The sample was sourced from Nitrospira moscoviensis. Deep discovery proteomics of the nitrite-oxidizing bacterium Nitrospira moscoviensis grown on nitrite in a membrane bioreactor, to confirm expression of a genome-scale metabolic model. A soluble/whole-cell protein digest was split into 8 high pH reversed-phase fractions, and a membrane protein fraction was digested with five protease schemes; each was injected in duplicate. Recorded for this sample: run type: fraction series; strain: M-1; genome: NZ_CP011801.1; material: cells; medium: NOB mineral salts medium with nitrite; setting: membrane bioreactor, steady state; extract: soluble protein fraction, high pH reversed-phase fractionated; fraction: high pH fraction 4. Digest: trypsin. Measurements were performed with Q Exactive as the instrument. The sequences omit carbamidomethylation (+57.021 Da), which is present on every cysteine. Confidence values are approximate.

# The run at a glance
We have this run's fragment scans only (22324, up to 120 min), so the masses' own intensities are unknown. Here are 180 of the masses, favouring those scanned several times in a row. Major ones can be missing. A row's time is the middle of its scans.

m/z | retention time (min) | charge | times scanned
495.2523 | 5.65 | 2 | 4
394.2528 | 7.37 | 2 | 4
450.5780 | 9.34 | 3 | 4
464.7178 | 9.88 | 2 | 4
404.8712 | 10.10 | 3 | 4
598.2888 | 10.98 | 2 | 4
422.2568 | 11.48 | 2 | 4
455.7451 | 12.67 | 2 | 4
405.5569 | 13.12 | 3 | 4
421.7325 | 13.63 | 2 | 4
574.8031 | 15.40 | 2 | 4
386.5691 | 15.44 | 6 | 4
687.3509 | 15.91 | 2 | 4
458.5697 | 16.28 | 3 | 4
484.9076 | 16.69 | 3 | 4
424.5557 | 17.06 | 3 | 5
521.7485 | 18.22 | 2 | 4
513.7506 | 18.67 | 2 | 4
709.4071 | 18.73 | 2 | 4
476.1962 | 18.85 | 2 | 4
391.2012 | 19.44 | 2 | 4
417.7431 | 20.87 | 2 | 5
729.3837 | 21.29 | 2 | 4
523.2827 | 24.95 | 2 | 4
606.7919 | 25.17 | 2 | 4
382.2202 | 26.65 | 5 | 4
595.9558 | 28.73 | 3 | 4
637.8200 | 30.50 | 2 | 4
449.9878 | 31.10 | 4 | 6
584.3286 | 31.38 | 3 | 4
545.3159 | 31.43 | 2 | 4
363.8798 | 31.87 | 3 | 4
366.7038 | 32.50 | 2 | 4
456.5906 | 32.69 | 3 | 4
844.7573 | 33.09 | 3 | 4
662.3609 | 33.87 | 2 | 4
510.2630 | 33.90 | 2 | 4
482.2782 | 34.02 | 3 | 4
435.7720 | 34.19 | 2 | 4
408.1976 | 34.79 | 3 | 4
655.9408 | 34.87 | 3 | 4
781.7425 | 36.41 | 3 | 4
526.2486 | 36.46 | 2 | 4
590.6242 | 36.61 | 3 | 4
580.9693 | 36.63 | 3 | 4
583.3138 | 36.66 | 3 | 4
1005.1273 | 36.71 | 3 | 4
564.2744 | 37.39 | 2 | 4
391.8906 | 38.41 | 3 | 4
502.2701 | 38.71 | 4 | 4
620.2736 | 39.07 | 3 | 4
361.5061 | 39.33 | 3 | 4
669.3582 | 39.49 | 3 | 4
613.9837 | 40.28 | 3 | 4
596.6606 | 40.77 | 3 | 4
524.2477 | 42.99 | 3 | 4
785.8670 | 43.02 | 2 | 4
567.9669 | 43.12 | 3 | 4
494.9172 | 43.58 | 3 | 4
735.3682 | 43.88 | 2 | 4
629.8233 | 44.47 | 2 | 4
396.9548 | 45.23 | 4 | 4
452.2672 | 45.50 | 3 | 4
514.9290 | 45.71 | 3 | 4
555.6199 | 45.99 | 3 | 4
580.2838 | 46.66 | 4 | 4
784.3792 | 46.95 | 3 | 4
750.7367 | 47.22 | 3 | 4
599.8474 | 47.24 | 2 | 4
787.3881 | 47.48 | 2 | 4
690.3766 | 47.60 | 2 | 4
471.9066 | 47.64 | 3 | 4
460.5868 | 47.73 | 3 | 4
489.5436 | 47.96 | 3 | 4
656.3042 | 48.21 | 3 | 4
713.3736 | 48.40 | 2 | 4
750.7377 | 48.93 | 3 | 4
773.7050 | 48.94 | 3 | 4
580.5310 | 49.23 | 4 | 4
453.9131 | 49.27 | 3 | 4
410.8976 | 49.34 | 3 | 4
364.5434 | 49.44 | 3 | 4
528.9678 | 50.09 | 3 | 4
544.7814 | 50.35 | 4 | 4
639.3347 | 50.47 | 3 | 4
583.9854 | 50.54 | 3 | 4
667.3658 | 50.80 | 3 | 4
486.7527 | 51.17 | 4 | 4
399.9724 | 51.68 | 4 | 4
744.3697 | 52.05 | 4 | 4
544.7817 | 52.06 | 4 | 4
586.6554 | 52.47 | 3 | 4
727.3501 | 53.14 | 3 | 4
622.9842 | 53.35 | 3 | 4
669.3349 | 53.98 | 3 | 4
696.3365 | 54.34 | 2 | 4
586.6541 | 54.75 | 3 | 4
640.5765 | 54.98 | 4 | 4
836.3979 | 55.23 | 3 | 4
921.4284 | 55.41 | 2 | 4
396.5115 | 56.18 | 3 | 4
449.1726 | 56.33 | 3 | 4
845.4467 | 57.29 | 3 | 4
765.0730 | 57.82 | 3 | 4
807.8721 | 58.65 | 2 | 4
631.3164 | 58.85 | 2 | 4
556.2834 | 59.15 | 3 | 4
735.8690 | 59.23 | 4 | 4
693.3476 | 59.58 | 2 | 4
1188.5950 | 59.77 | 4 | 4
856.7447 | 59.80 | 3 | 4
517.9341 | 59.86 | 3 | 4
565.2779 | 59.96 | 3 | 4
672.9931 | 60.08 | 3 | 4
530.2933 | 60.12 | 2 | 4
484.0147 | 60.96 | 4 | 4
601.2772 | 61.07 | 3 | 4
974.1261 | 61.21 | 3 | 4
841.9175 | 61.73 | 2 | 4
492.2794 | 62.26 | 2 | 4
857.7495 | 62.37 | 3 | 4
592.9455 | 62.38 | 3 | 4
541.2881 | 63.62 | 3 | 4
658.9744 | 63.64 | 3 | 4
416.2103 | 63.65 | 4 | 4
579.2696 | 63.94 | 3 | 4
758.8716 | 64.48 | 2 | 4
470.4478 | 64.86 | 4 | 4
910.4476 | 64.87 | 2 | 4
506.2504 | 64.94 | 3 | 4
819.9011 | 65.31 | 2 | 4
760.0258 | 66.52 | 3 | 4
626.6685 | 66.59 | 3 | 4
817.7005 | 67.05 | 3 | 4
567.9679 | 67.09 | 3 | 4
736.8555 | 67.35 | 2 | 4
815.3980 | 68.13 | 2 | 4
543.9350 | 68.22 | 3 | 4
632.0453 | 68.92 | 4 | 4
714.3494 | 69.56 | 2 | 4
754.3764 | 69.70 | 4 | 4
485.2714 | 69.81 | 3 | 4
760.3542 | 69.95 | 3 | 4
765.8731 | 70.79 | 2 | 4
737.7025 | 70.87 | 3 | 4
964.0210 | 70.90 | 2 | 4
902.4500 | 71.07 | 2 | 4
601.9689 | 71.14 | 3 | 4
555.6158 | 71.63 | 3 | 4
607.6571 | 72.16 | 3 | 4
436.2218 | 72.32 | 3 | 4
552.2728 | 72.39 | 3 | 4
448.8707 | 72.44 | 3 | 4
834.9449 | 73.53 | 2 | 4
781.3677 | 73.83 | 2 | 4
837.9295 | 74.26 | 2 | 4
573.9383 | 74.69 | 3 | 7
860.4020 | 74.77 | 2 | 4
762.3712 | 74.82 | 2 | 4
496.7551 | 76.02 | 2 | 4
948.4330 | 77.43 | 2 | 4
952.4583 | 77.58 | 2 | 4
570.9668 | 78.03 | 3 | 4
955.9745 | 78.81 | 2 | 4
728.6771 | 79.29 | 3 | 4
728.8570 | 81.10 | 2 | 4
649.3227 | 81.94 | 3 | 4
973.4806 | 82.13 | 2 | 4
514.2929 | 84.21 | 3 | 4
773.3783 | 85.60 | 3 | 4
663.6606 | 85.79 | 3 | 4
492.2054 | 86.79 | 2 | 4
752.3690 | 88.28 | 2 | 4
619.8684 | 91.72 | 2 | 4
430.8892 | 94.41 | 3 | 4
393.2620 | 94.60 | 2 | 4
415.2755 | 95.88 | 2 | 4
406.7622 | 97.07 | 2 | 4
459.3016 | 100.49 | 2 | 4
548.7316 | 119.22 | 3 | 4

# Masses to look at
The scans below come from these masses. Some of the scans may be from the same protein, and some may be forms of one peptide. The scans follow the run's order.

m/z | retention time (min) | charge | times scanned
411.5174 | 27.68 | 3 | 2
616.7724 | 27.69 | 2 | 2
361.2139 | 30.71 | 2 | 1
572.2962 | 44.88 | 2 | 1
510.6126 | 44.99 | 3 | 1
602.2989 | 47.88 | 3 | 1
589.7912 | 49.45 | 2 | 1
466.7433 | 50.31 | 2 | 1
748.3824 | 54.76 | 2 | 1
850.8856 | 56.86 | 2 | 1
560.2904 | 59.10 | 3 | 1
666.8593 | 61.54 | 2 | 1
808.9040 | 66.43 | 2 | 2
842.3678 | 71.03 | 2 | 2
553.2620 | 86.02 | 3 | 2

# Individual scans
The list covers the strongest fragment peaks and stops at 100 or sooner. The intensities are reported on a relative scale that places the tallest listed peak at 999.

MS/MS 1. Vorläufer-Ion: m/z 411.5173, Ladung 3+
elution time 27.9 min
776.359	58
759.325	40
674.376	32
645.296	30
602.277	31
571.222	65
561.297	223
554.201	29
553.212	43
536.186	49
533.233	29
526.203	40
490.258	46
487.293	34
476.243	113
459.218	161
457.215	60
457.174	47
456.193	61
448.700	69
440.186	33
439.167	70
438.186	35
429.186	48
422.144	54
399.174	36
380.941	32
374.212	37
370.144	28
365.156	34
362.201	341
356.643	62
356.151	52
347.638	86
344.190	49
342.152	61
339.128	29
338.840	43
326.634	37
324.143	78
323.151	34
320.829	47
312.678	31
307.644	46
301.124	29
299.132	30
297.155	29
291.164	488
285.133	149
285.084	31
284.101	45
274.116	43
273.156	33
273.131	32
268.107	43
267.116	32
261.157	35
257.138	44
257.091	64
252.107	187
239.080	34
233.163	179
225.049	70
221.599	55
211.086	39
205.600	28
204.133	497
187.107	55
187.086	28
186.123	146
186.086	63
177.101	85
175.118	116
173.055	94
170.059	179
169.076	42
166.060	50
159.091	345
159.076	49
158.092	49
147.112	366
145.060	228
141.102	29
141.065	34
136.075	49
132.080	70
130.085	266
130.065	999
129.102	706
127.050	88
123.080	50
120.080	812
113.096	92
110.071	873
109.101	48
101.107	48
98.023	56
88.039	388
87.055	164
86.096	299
Ranking:
#1 DGFHNWNASGK (prob. 99%)
Source protein: Putative Vitamin B12 transporter BtuB (NITMOv2_1830, A0A0K2GBC1)
Explained peaks: 110.07 imm H | 120.08 imm F | 129.10 y1-H2O | 204.13 y2 | 291.16 y3 | 88.04 a1 | 147.11 y1 | 159.09 imm W | 362.20 y4 | 130.09 y1-NH3 | 145.06 a2 | 252.11 internal HN | 87.06 imm N | 459.22 y5-NH3 | 285.13 internal FH | 186.12 y2-H2O | 476.24 y5 | 173.06 b2 | 439.17 b4-H2O | 448.70 y8-NH3++ | 571.22 b5 | 186.09 internal NA | 342.15 internal GFH | 456.19 internal GFHN | 457.22 y8++ | 776.36 y7 | 187.11 y2-NH3 | 159.08 internal AS | 158.09 internal NA-CO | 344.19 y4-H2O | 101.11 imm K | 257.14 internal FH-CO | 553.21 b5-H2O | 399.17 internal FHN | 438.19 internal HNW | 323.15 y6-NH3++ | 141.07 internal AS-H2O | 273.16 y3-H2O | 645.30 y6-NH3 | 554.20 b5-NH3

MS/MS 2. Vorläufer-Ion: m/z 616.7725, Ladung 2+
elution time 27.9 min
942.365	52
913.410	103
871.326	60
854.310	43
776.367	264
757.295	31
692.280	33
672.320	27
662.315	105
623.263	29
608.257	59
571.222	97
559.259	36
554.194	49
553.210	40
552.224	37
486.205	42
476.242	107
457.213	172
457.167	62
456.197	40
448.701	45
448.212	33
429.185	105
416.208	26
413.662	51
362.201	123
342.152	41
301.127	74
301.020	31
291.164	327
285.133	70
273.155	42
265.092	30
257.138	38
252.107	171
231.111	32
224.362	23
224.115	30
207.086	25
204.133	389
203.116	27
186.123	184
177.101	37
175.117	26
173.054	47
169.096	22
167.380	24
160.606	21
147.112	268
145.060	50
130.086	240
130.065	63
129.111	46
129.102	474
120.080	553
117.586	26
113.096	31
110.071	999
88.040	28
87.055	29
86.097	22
The same neutral mass as scan 1, in a different charge state and at about the same time. Shared peaks include scan 1's b5, y1, y2, y3, y4, y5, y7 and y8++.
Ranking:
#1 DGFHNWNASGK (prob. 99%)
Source protein: Putative Vitamin B12 transporter BtuB (NITMOv2_1830, A0A0K2GBC1)
Explained peaks: 110.07 imm H | 120.08 imm F | 129.10 y1-H2O | 204.13 y2 | 291.16 y3 | 147.11 y1 | 776.37 y7 | 130.09 y1-NH3 | 186.12 y2-H2O | 457.21 y8++ | 252.11 internal HN | 362.20 y4 | 476.24 y5 | 662.32 y6 | 913.41 y8 | 571.22 b5 | 301.13 internal NW | 285.13 internal FH | 608.26 precursor-NH3++ | 942.37 b8 | 145.06 a2 | 554.19 b5-NH3 | 173.05 b2 | 448.70 y8-NH3++ | 854.31 b7-NH3 | 486.21 internal NWNA | 273.16 y3-H2O | 342.15 internal GFH | 553.21 b5-H2O | 456.20 internal GFHN | 257.14 internal FH-CO | 552.22 internal HNWN | 559.26 y10++ | 448.21 y8-H2O++ | 757.30 b6 | 224.12 internal HN-CO | 87.06 imm N | 88.04 a1

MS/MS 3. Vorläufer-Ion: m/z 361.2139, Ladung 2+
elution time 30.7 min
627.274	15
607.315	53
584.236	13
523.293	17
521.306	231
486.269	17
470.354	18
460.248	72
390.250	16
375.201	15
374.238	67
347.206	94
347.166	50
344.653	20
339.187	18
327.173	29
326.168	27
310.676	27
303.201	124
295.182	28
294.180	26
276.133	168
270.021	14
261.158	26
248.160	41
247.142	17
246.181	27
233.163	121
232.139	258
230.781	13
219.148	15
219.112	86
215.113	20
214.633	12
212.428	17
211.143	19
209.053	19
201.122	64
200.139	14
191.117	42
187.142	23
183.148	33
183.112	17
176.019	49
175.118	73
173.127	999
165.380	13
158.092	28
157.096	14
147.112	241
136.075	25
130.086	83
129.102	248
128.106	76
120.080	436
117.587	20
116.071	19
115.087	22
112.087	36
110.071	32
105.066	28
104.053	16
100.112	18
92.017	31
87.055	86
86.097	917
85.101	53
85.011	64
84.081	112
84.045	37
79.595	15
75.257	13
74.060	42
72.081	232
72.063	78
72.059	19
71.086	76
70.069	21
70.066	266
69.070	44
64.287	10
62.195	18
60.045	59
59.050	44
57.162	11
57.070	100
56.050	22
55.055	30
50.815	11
Ranking:
#1 SIFAGVK (prob. 95%)
Source protein: Putative Vitamin B12 transporter BtuB (NITMOv2_1830, A0A0K2GBC1)
Explained peaks: 173.13 a2 | 86.10 imm L/I | 120.08 imm F | 129.10 y1-H2O | 147.11 y1 | 72.08 imm V | 521.31 y5 | 276.13 internal FAG | 303.20 y3 | 84.08 imm K-NH3 | 219.11 internal FA | 130.09 y1-NH3 | 374.24 y4 | 201.12 b2 | 60.05 a1 | 191.12 internal FA-CO | 246.18 y2 | 261.16 y5++ | 183.11 b2-H2O | 375.20 internal FAGV | 157.10 internal GV

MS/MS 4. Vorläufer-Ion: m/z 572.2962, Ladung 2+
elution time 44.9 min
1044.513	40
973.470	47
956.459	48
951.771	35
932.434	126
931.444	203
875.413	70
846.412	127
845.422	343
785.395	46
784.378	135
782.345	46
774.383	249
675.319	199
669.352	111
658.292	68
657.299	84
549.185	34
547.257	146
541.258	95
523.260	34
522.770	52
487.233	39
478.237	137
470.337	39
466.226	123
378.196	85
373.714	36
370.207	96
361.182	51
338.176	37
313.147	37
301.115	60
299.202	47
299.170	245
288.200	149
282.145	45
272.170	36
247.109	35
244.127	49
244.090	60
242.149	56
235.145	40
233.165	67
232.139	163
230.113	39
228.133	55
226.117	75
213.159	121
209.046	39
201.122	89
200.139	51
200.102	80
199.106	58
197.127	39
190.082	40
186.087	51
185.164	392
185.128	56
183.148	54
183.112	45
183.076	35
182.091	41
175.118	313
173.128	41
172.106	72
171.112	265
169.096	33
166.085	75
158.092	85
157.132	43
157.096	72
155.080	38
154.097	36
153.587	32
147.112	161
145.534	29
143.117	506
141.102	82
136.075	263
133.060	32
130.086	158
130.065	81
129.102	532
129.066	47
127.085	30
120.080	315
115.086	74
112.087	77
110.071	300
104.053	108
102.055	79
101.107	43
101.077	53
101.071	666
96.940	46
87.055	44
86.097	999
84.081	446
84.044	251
Ranking:
#1 GLQAVQWEGR (prob. 99%)
Source protein: Dihydrofolate synthase/folylpolyglutamate synthase (folC, A0A0K2GAG2)
Explained peaks: 86.10 imm L/I | 101.07 imm Q | 143.12 a2 | 845.42 y7 | 175.12 y1 | 171.11 b2 | 84.04 imm E-H2O | 774.38 y6 | 299.17 b3 | 675.32 y5 | 232.14 y2 | 547.26 y4 | 478.24 y8-H2O++ | 370.21 b4 | 158.09 y1-NH3 | 657.30 y5-H2O | 102.06 imm E | 112.09 imm R-NH3 | 658.29 y5-NH3 | 361.18 y3 | 956.46 y8-NH3 | 973.47 y8 | 282.15 b3-NH3

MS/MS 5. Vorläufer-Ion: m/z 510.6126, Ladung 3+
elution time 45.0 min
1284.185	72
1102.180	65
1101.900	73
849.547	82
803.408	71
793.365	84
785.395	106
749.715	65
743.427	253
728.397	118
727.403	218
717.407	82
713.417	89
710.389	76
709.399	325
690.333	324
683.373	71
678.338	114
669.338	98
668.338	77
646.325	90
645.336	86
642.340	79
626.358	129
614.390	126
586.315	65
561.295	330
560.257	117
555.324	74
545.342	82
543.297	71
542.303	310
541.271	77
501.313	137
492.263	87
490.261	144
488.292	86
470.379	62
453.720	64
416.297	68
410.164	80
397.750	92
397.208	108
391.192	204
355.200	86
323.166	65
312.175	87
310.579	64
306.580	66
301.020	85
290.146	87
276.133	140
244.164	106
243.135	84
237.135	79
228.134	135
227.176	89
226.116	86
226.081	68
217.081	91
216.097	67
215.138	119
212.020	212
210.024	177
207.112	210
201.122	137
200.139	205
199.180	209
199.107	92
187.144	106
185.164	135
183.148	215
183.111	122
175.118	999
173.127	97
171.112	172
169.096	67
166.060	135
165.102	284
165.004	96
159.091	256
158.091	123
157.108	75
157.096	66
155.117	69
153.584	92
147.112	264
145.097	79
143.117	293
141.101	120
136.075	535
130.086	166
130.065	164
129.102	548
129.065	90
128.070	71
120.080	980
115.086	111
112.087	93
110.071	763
Ranking:
#1 RPISTATIEAVTDR (prob. 99%)
Source protein: Transcriptional repressor NrdR (nrdR, A0A0K2G6T1)
Explained peaks: 175.12 y1 | 561.30 y5 | 709.40 b7-H2O | 690.33 y6 | 727.40 b7 | 391.19 y3 | 490.26 y4 | 626.36 b6 | 158.09 y1-NH3 | 112.09 imm R-NH3 | 290.15 y2 | 355.20 b7-H2O++ | 237.14 b2-NH3 | 710.39 b7-NH3 | 157.11 y1-H2O | 555.32 b5 | 803.41 y7

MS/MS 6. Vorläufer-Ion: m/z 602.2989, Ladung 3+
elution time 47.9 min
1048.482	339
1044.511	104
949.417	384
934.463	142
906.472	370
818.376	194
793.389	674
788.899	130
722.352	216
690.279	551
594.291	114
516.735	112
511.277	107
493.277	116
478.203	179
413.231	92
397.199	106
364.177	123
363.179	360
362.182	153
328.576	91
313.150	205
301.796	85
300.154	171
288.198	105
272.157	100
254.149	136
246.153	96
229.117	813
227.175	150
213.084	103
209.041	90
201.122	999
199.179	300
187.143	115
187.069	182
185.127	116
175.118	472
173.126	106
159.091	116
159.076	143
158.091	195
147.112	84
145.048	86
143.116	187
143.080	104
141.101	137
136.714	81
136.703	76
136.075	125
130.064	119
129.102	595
Ranking:
#1 VEVASATVVMKPDDGMR (prob. 99%)
Source protein: dTTP/UTP pyrophosphatase (NITMOv2_4283, A0A0K2GI87)
Explained peaks: 201.12 a2 | 229.12 b2 | 690.28 y6 | 175.12 y1 | 949.42 y8 | 363.18 y3 | 1048.48 y9 | 158.09 y1-NH3 | 818.38 y7 | 478.20 y4 | 300.15 internal EVA | 159.08 internal AS | 254.15 internal ATV-H2O | 788.90 y15++ | 213.08 internal PD | 272.16 internal ATV

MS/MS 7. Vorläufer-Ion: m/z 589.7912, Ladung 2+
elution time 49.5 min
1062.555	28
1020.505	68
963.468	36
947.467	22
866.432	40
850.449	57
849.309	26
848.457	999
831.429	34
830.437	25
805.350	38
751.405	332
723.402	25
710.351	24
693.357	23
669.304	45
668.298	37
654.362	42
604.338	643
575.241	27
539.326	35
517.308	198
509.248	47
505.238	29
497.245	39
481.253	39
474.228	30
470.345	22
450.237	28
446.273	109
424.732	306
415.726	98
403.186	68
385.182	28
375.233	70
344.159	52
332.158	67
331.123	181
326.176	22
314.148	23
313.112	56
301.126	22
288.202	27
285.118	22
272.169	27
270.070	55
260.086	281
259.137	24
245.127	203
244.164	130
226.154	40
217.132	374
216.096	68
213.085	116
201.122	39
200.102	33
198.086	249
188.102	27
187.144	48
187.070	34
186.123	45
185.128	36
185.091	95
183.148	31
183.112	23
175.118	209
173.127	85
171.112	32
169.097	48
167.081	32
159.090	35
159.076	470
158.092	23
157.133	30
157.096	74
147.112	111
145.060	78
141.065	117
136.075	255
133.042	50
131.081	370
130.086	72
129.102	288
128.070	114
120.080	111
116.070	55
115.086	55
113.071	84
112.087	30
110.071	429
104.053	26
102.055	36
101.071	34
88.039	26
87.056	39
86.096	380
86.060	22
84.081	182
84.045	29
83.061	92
Ranking:
#1 ASGDPFSAASLR (prob. 99%)
Source protein: Tetratricopeptide repeat protein (NITMOv2_1818, A0A0K2GBB6)
Explained peaks: 848.46 y8 | 604.34 y6 | 159.08 b2 | 86.10 imm L/I | 217.13 internal PF-CO | 131.08 a2 | 751.41 y7 | 424.73 y8++ | 260.09 internal SGD | 198.09 b3-H2O | 175.12 y1 | 245.13 internal PF | 517.31 y5 | 331.12 b4 | 141.07 b2-H2O | 213.09 internal DP | 120.08 imm F | 446.27 y4 | 415.73 y8-H2O++ | 185.09 internal DP-CO | 173.13 internal SL-CO | 145.06 internal SG | 375.23 y3 | 216.10 b3 | 1020.51 y10 | 332.16 internal PFS | 313.11 b4-H2O | 201.12 internal SL | 831.43 y8-NH3 | 112.09 imm R-NH3 | 288.20 y2 | 188.10 a3 | 575.24 b6 | 88.04 imm D | 158.09 y1-NH3 | 314.15 internal PFS-H2O | 183.11 internal SL-H2O

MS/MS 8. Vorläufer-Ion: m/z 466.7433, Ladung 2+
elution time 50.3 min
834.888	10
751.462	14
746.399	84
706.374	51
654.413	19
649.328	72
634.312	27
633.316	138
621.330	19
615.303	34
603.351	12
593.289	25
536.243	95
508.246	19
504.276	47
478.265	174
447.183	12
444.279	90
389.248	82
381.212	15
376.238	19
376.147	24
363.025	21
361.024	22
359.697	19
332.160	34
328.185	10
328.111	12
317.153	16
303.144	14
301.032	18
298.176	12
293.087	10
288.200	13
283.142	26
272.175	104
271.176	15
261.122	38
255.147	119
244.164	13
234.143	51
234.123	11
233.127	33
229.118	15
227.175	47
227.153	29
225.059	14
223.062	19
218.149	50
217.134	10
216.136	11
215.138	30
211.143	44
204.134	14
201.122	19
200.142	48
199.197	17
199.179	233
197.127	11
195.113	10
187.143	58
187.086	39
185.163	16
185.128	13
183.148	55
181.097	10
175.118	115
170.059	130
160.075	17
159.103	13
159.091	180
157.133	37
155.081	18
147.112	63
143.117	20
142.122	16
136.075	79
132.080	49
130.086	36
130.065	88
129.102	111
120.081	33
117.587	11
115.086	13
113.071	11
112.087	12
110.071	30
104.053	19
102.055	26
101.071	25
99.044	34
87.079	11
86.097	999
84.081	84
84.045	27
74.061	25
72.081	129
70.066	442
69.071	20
Ranking:
#1 WLEDTLR (prob. 99%)
Source protein: Transcriptional regulator, AraC family (NITMOv2_1714, A0A0K2GB84)
Explained peaks: 86.10 imm L/I | 159.09 imm W | 633.32 y5 | 175.12 y1 | 272.18 a2 | 746.40 y6 | 389.25 y3 | 504.28 y4 | 615.30 y5-H2O | 84.05 imm E-H2O | 102.06 imm E | 74.06 imm T | 271.18 y2-NH3 | 288.20 y2 | 112.09 imm R-NH3
Probable second peptide in the scan: YRSELPPIPLSK (3+, m/z 467.27): 147.11 y1 | 234.14 y2 | 444.28 y4 | 536.24 b4 | 649.33 b5 | 654.41 y6 | 751.46 y7

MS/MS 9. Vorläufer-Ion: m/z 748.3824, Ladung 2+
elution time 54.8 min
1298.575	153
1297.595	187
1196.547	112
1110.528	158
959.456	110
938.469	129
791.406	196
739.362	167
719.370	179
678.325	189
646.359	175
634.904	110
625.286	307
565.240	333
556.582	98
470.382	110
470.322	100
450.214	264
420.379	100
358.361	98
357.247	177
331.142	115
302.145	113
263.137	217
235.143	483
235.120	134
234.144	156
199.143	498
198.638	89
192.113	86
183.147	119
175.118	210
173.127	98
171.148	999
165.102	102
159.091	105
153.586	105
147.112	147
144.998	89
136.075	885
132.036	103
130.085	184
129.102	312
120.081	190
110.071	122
Ranking:
#1 VVTSGNFLIDSESK (prob. 99%)
Source protein: Efflux transporter, RND family, MFP subunit (Modular protein) (NITMOv2_2913, A0A0K2GEM5)
Explained peaks: 171.15 a2 | 199.14 b2 | 565.24 y5 | 129.10 y1-H2O | 450.21 y4 | 791.41 y7 | 120.08 imm F | 678.33 y6 | 1297.60 y12 | 130.09 y1-NH3 | 739.36 precursor-H2O++ | 234.14 y2 | 147.11 y1 | 938.47 y8

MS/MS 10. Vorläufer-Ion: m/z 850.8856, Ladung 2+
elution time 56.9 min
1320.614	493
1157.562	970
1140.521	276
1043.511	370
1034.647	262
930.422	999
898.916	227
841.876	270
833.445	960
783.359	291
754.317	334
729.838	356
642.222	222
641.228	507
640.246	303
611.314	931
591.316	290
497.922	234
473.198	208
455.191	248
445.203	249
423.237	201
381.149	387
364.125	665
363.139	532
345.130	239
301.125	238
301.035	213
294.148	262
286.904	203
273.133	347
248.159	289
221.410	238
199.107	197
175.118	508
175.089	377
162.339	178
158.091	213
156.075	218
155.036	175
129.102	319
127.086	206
Ranking:
#1 QDHYNIFGDATTYR (prob. 99%)
Source protein: Putative Vitamin B12 transporter BtuB (NITMOv2_1830, A0A0K2GBC1)
Explained peaks: 930.42 y8 | 1157.56 y10 | 611.31 y5 | 364.13 b3-NH3 | 363.14 b3-H2O | 175.12 y1 | 641.23 b5-NH3 | 1320.61 y11 | 381.15 b3 | 1043.51 y9 | 273.13 internal HY-CO | 754.32 b6-NH3 | 640.25 b5-H2O | 783.36 y7 | 1140.52 y10-NH3 | 841.88 precursor-H2O++ | 301.13 internal HY | 158.09 y1-NH3

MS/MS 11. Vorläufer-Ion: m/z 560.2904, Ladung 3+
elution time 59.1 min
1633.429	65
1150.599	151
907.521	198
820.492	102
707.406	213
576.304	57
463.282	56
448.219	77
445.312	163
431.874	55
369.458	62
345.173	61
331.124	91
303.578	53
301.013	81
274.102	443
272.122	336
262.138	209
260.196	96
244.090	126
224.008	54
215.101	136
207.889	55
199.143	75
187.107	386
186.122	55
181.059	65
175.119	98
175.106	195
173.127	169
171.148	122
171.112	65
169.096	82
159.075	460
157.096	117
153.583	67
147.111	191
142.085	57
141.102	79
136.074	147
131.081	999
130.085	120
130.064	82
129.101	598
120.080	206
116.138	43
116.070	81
Ranking:
#1 SADVGVDQSLFDGKLK (prob. 99%)
Source protein: Putative Vitamin B12 transporter BtuB (NITMOv2_1830, A0A0K2GBC1)
Explained peaks: 131.08 a2 | 129.10 y1-H2O | 159.08 b2 | 274.10 b3 | 187.11 internal DV-CO | 272.12 internal DVG | 707.41 y6 | 120.08 imm F | 907.52 y8 | 147.11 y1 | 445.31 y4 | 1150.60 y10 | 215.10 internal DV | 244.09 internal DQ | 130.09 y1-NH3 | 157.10 internal VG | 820.49 y7 | 260.20 y2 | 331.12 internal DQS | 448.22 internal FDGK | 186.12 internal GK

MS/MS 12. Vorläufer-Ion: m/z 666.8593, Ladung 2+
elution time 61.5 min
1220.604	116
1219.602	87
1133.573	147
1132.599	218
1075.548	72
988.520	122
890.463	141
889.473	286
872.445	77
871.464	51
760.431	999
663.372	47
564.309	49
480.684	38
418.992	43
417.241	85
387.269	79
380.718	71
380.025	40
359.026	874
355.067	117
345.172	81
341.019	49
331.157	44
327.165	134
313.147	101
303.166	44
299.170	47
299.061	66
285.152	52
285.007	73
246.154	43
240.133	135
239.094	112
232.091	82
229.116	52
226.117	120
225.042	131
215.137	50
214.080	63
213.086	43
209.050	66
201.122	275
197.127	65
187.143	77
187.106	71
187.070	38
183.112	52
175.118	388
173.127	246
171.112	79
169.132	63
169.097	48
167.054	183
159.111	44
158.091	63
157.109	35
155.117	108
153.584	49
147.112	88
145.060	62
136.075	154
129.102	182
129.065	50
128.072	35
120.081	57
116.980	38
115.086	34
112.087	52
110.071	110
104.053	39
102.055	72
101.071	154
Ranking:
#1 LSGSVEPVFLER (prob. 99%)
Source protein: Radical SAM core domain-containing protein (NITMOv2_1687, A0A0K2GBX0)
Explained peaks: 760.43 y6 | 175.12 y1 | 889.47 y7 | 201.12 b2 | 173.13 a2 | 1132.60 y10 | 240.13 b3-H2O | 327.17 b4-H2O | 417.24 y3 | 232.09 internal SGS | 345.17 b4 | 872.45 y7-NH3 | 102.06 imm E | 380.72 y6++ | 214.08 internal SGS-H2O | 158.09 y1-NH3 | 120.08 imm F | 112.09 imm R-NH3 | 183.11 b2-H2O | 871.46 y7-H2O | 564.31 y4 | 663.37 y5 | 331.16 internal SGSV | 157.11 y1-H2O

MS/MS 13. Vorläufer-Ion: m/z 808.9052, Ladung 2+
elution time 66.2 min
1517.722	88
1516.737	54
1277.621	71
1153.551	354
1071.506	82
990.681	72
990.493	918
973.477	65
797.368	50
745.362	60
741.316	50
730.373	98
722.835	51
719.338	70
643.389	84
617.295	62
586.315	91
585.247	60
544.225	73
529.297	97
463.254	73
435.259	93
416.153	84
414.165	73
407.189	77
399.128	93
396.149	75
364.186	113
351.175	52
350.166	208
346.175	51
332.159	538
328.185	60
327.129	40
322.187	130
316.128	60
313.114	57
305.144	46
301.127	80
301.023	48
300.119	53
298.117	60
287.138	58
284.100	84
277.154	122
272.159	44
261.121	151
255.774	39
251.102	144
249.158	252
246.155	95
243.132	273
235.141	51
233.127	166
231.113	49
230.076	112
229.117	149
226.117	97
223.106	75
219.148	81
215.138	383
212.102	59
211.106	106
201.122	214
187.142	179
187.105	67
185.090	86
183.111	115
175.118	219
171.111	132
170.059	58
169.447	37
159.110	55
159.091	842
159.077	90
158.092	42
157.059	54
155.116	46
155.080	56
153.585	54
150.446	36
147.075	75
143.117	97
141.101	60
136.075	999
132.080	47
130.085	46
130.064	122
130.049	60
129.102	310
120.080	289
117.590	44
Ranking:
#1 VSYIYPYLNQEAR selected as M+1 (prob. 99%)
Source protein: Efflux transporter, RND family, MFP subunit (Modular protein) (NITMOv2_2913, A0A0K2GEM5)
Explained peaks: 136.08 imm Y | 990.49 y8 | 332.16 b3-H2O | 1153.55 y9 | 175.12 y1 | 350.17 b3 | 364.19 internal SYI | 730.37 y6 | 246.16 y2 | 435.26 a4 | 463.25 b4 | 187.11 b2 | 973.48 y8-NH3 | 617.30 y5 | 159.11 a2 | 1516.74 y12 | 346.18 internal SYI-H2O | 158.09 y1-NH3

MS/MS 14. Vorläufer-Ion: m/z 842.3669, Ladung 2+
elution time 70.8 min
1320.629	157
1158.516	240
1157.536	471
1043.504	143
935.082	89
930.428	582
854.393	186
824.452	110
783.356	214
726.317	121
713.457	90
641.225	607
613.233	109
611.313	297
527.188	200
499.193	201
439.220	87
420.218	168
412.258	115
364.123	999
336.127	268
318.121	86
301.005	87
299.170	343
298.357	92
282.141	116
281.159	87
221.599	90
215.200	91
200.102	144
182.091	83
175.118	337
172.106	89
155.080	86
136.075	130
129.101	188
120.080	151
Against scan 10, the neutral mass is about 17.04 Da lighter. The peaks in common include scan 10's y1, y5, y7, y8, y9 and y11.
Ranking:
#1 [Gln->pyro-Glu]-QDHYNIFGDATTYR (prob. 99%)
Source protein: Putative Vitamin B12 transporter BtuB (NITMOv2_1830, A0A0K2GBC1)
Explained peaks: 364.12 b3 | 641.23 b5 | 930.43 y8 | 1157.54 y10 | 175.12 y1 | 611.31 y5 | 336.13 a3 | 783.36 y7 | 499.19 a4 | 527.19 b4 | 1320.63 y11 | 120.08 imm F | 1043.50 y9 | 136.08 imm Y | 613.23 a5 | 439.22 y3

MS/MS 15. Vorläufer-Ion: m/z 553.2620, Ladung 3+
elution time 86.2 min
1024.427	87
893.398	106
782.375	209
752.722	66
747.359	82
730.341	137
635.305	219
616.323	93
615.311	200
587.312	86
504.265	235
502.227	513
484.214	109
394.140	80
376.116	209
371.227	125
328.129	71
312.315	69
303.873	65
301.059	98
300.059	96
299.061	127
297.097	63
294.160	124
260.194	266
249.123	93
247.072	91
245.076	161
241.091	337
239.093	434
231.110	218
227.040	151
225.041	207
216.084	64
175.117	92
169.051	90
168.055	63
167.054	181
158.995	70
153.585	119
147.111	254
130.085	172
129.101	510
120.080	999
Ranking:
#1 EFKDIDQFMDELK (prob. 90%)
Source protein: Transcriptional repressor NrdR (nrdR, A0A0K2G6T1)
Explained peaks: 120.08 imm F | 502.23 b4-H2O | 129.10 y1-H2O | 260.19 y2 | 147.11 y1 | 504.27 y4 | 635.31 y5 | 782.38 y6 | 376.12 internal MDE | 615.31 b5-H2O | 130.09 y1-NH3 | 245.08 internal DE | 730.34 b6-H2O | 371.23 y3-H2O | 893.40 y7-NH3 | 249.12 a2 | 247.07 internal MD | 394.14 internal FMD

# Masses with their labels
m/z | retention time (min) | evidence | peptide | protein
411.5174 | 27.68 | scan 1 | DGFHNWNASGK | Putative Vitamin B12 transporter BtuB (A0A0K2GBC1)
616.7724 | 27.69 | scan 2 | DGFHNWNASGK | Putative Vitamin B12 transporter BtuB (A0A0K2GBC1)
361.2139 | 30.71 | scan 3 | SIFAGVK | Putative Vitamin B12 transporter BtuB (A0A0K2GBC1)
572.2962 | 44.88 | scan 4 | GLQAVQWEGR | folC
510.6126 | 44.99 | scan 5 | RPISTATIEAVTDR | nrdR
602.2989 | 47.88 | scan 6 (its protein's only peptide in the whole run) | VEVASATVVMKPDDGMR | dTTP/UTP pyrophosphatase (A0A0K2GI87) (rests on one peptide)
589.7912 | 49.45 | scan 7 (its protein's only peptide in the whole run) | ASGDPFSAASLR | Tetratricopeptide repeat protein (A0A0K2GBB6) (rests on one peptide)
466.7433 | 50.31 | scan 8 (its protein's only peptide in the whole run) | WLEDTLR | Transcriptional regulator, AraC family (A0A0K2GB84) (rests on one peptide)
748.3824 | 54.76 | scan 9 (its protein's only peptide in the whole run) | VVTSGNFLIDSESK | Efflux transporter, RND family, MFP subunit (Modular protein) (A0A0K2GEM5) (rests on one peptide)
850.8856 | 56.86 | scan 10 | QDHYNIFGDATTYR | Putative Vitamin B12 transporter BtuB (A0A0K2GBC1)
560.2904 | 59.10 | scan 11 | SADVGVDQSLFDGKLK | Putative Vitamin B12 transporter BtuB (A0A0K2GBC1)
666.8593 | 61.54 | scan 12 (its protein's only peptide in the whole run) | LSGSVEPVFLER | Radical SAM core domain-containing protein (A0A0K2GBX0) (rests on one peptide)
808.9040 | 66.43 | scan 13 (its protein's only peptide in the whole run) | VSYIYPYLNQEAR selected as M+1 | Efflux transporter, RND family, MFP subunit (Modular protein) (A0A0K2GEM5) (rests on one peptide)
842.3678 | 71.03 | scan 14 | [Gln->pyro-Glu]-QDHYNIFGDATTYR | Putative Vitamin B12 transporter BtuB (A0A0K2GBC1)
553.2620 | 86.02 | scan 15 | EFKDIDQFMDELK | nrdR

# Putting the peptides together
- Scans 1, 2, 3, 10, 11 and 14: 4 peptides of Putative Vitamin B12 transporter BtuB (NITMOv2_1830, A0A0K2GBC1). These scans cover residues 227-237, 421-434, 481-496 and 665-671 of its 674 residues.
- Scans 5 and 15: 2 peptides of Transcriptional repressor NrdR (nrdR, A0A0K2G6T1). These scans cover residues 77-90 and 133-145 of its 154 residues.
- Scans 9 and 13: 2 peptides of Efflux transporter, RND family, MFP subunit (Modular protein) (NITMOv2_2913, A0A0K2GEM5). These scans cover residues 280-292 and 377-390 of its 550 residues.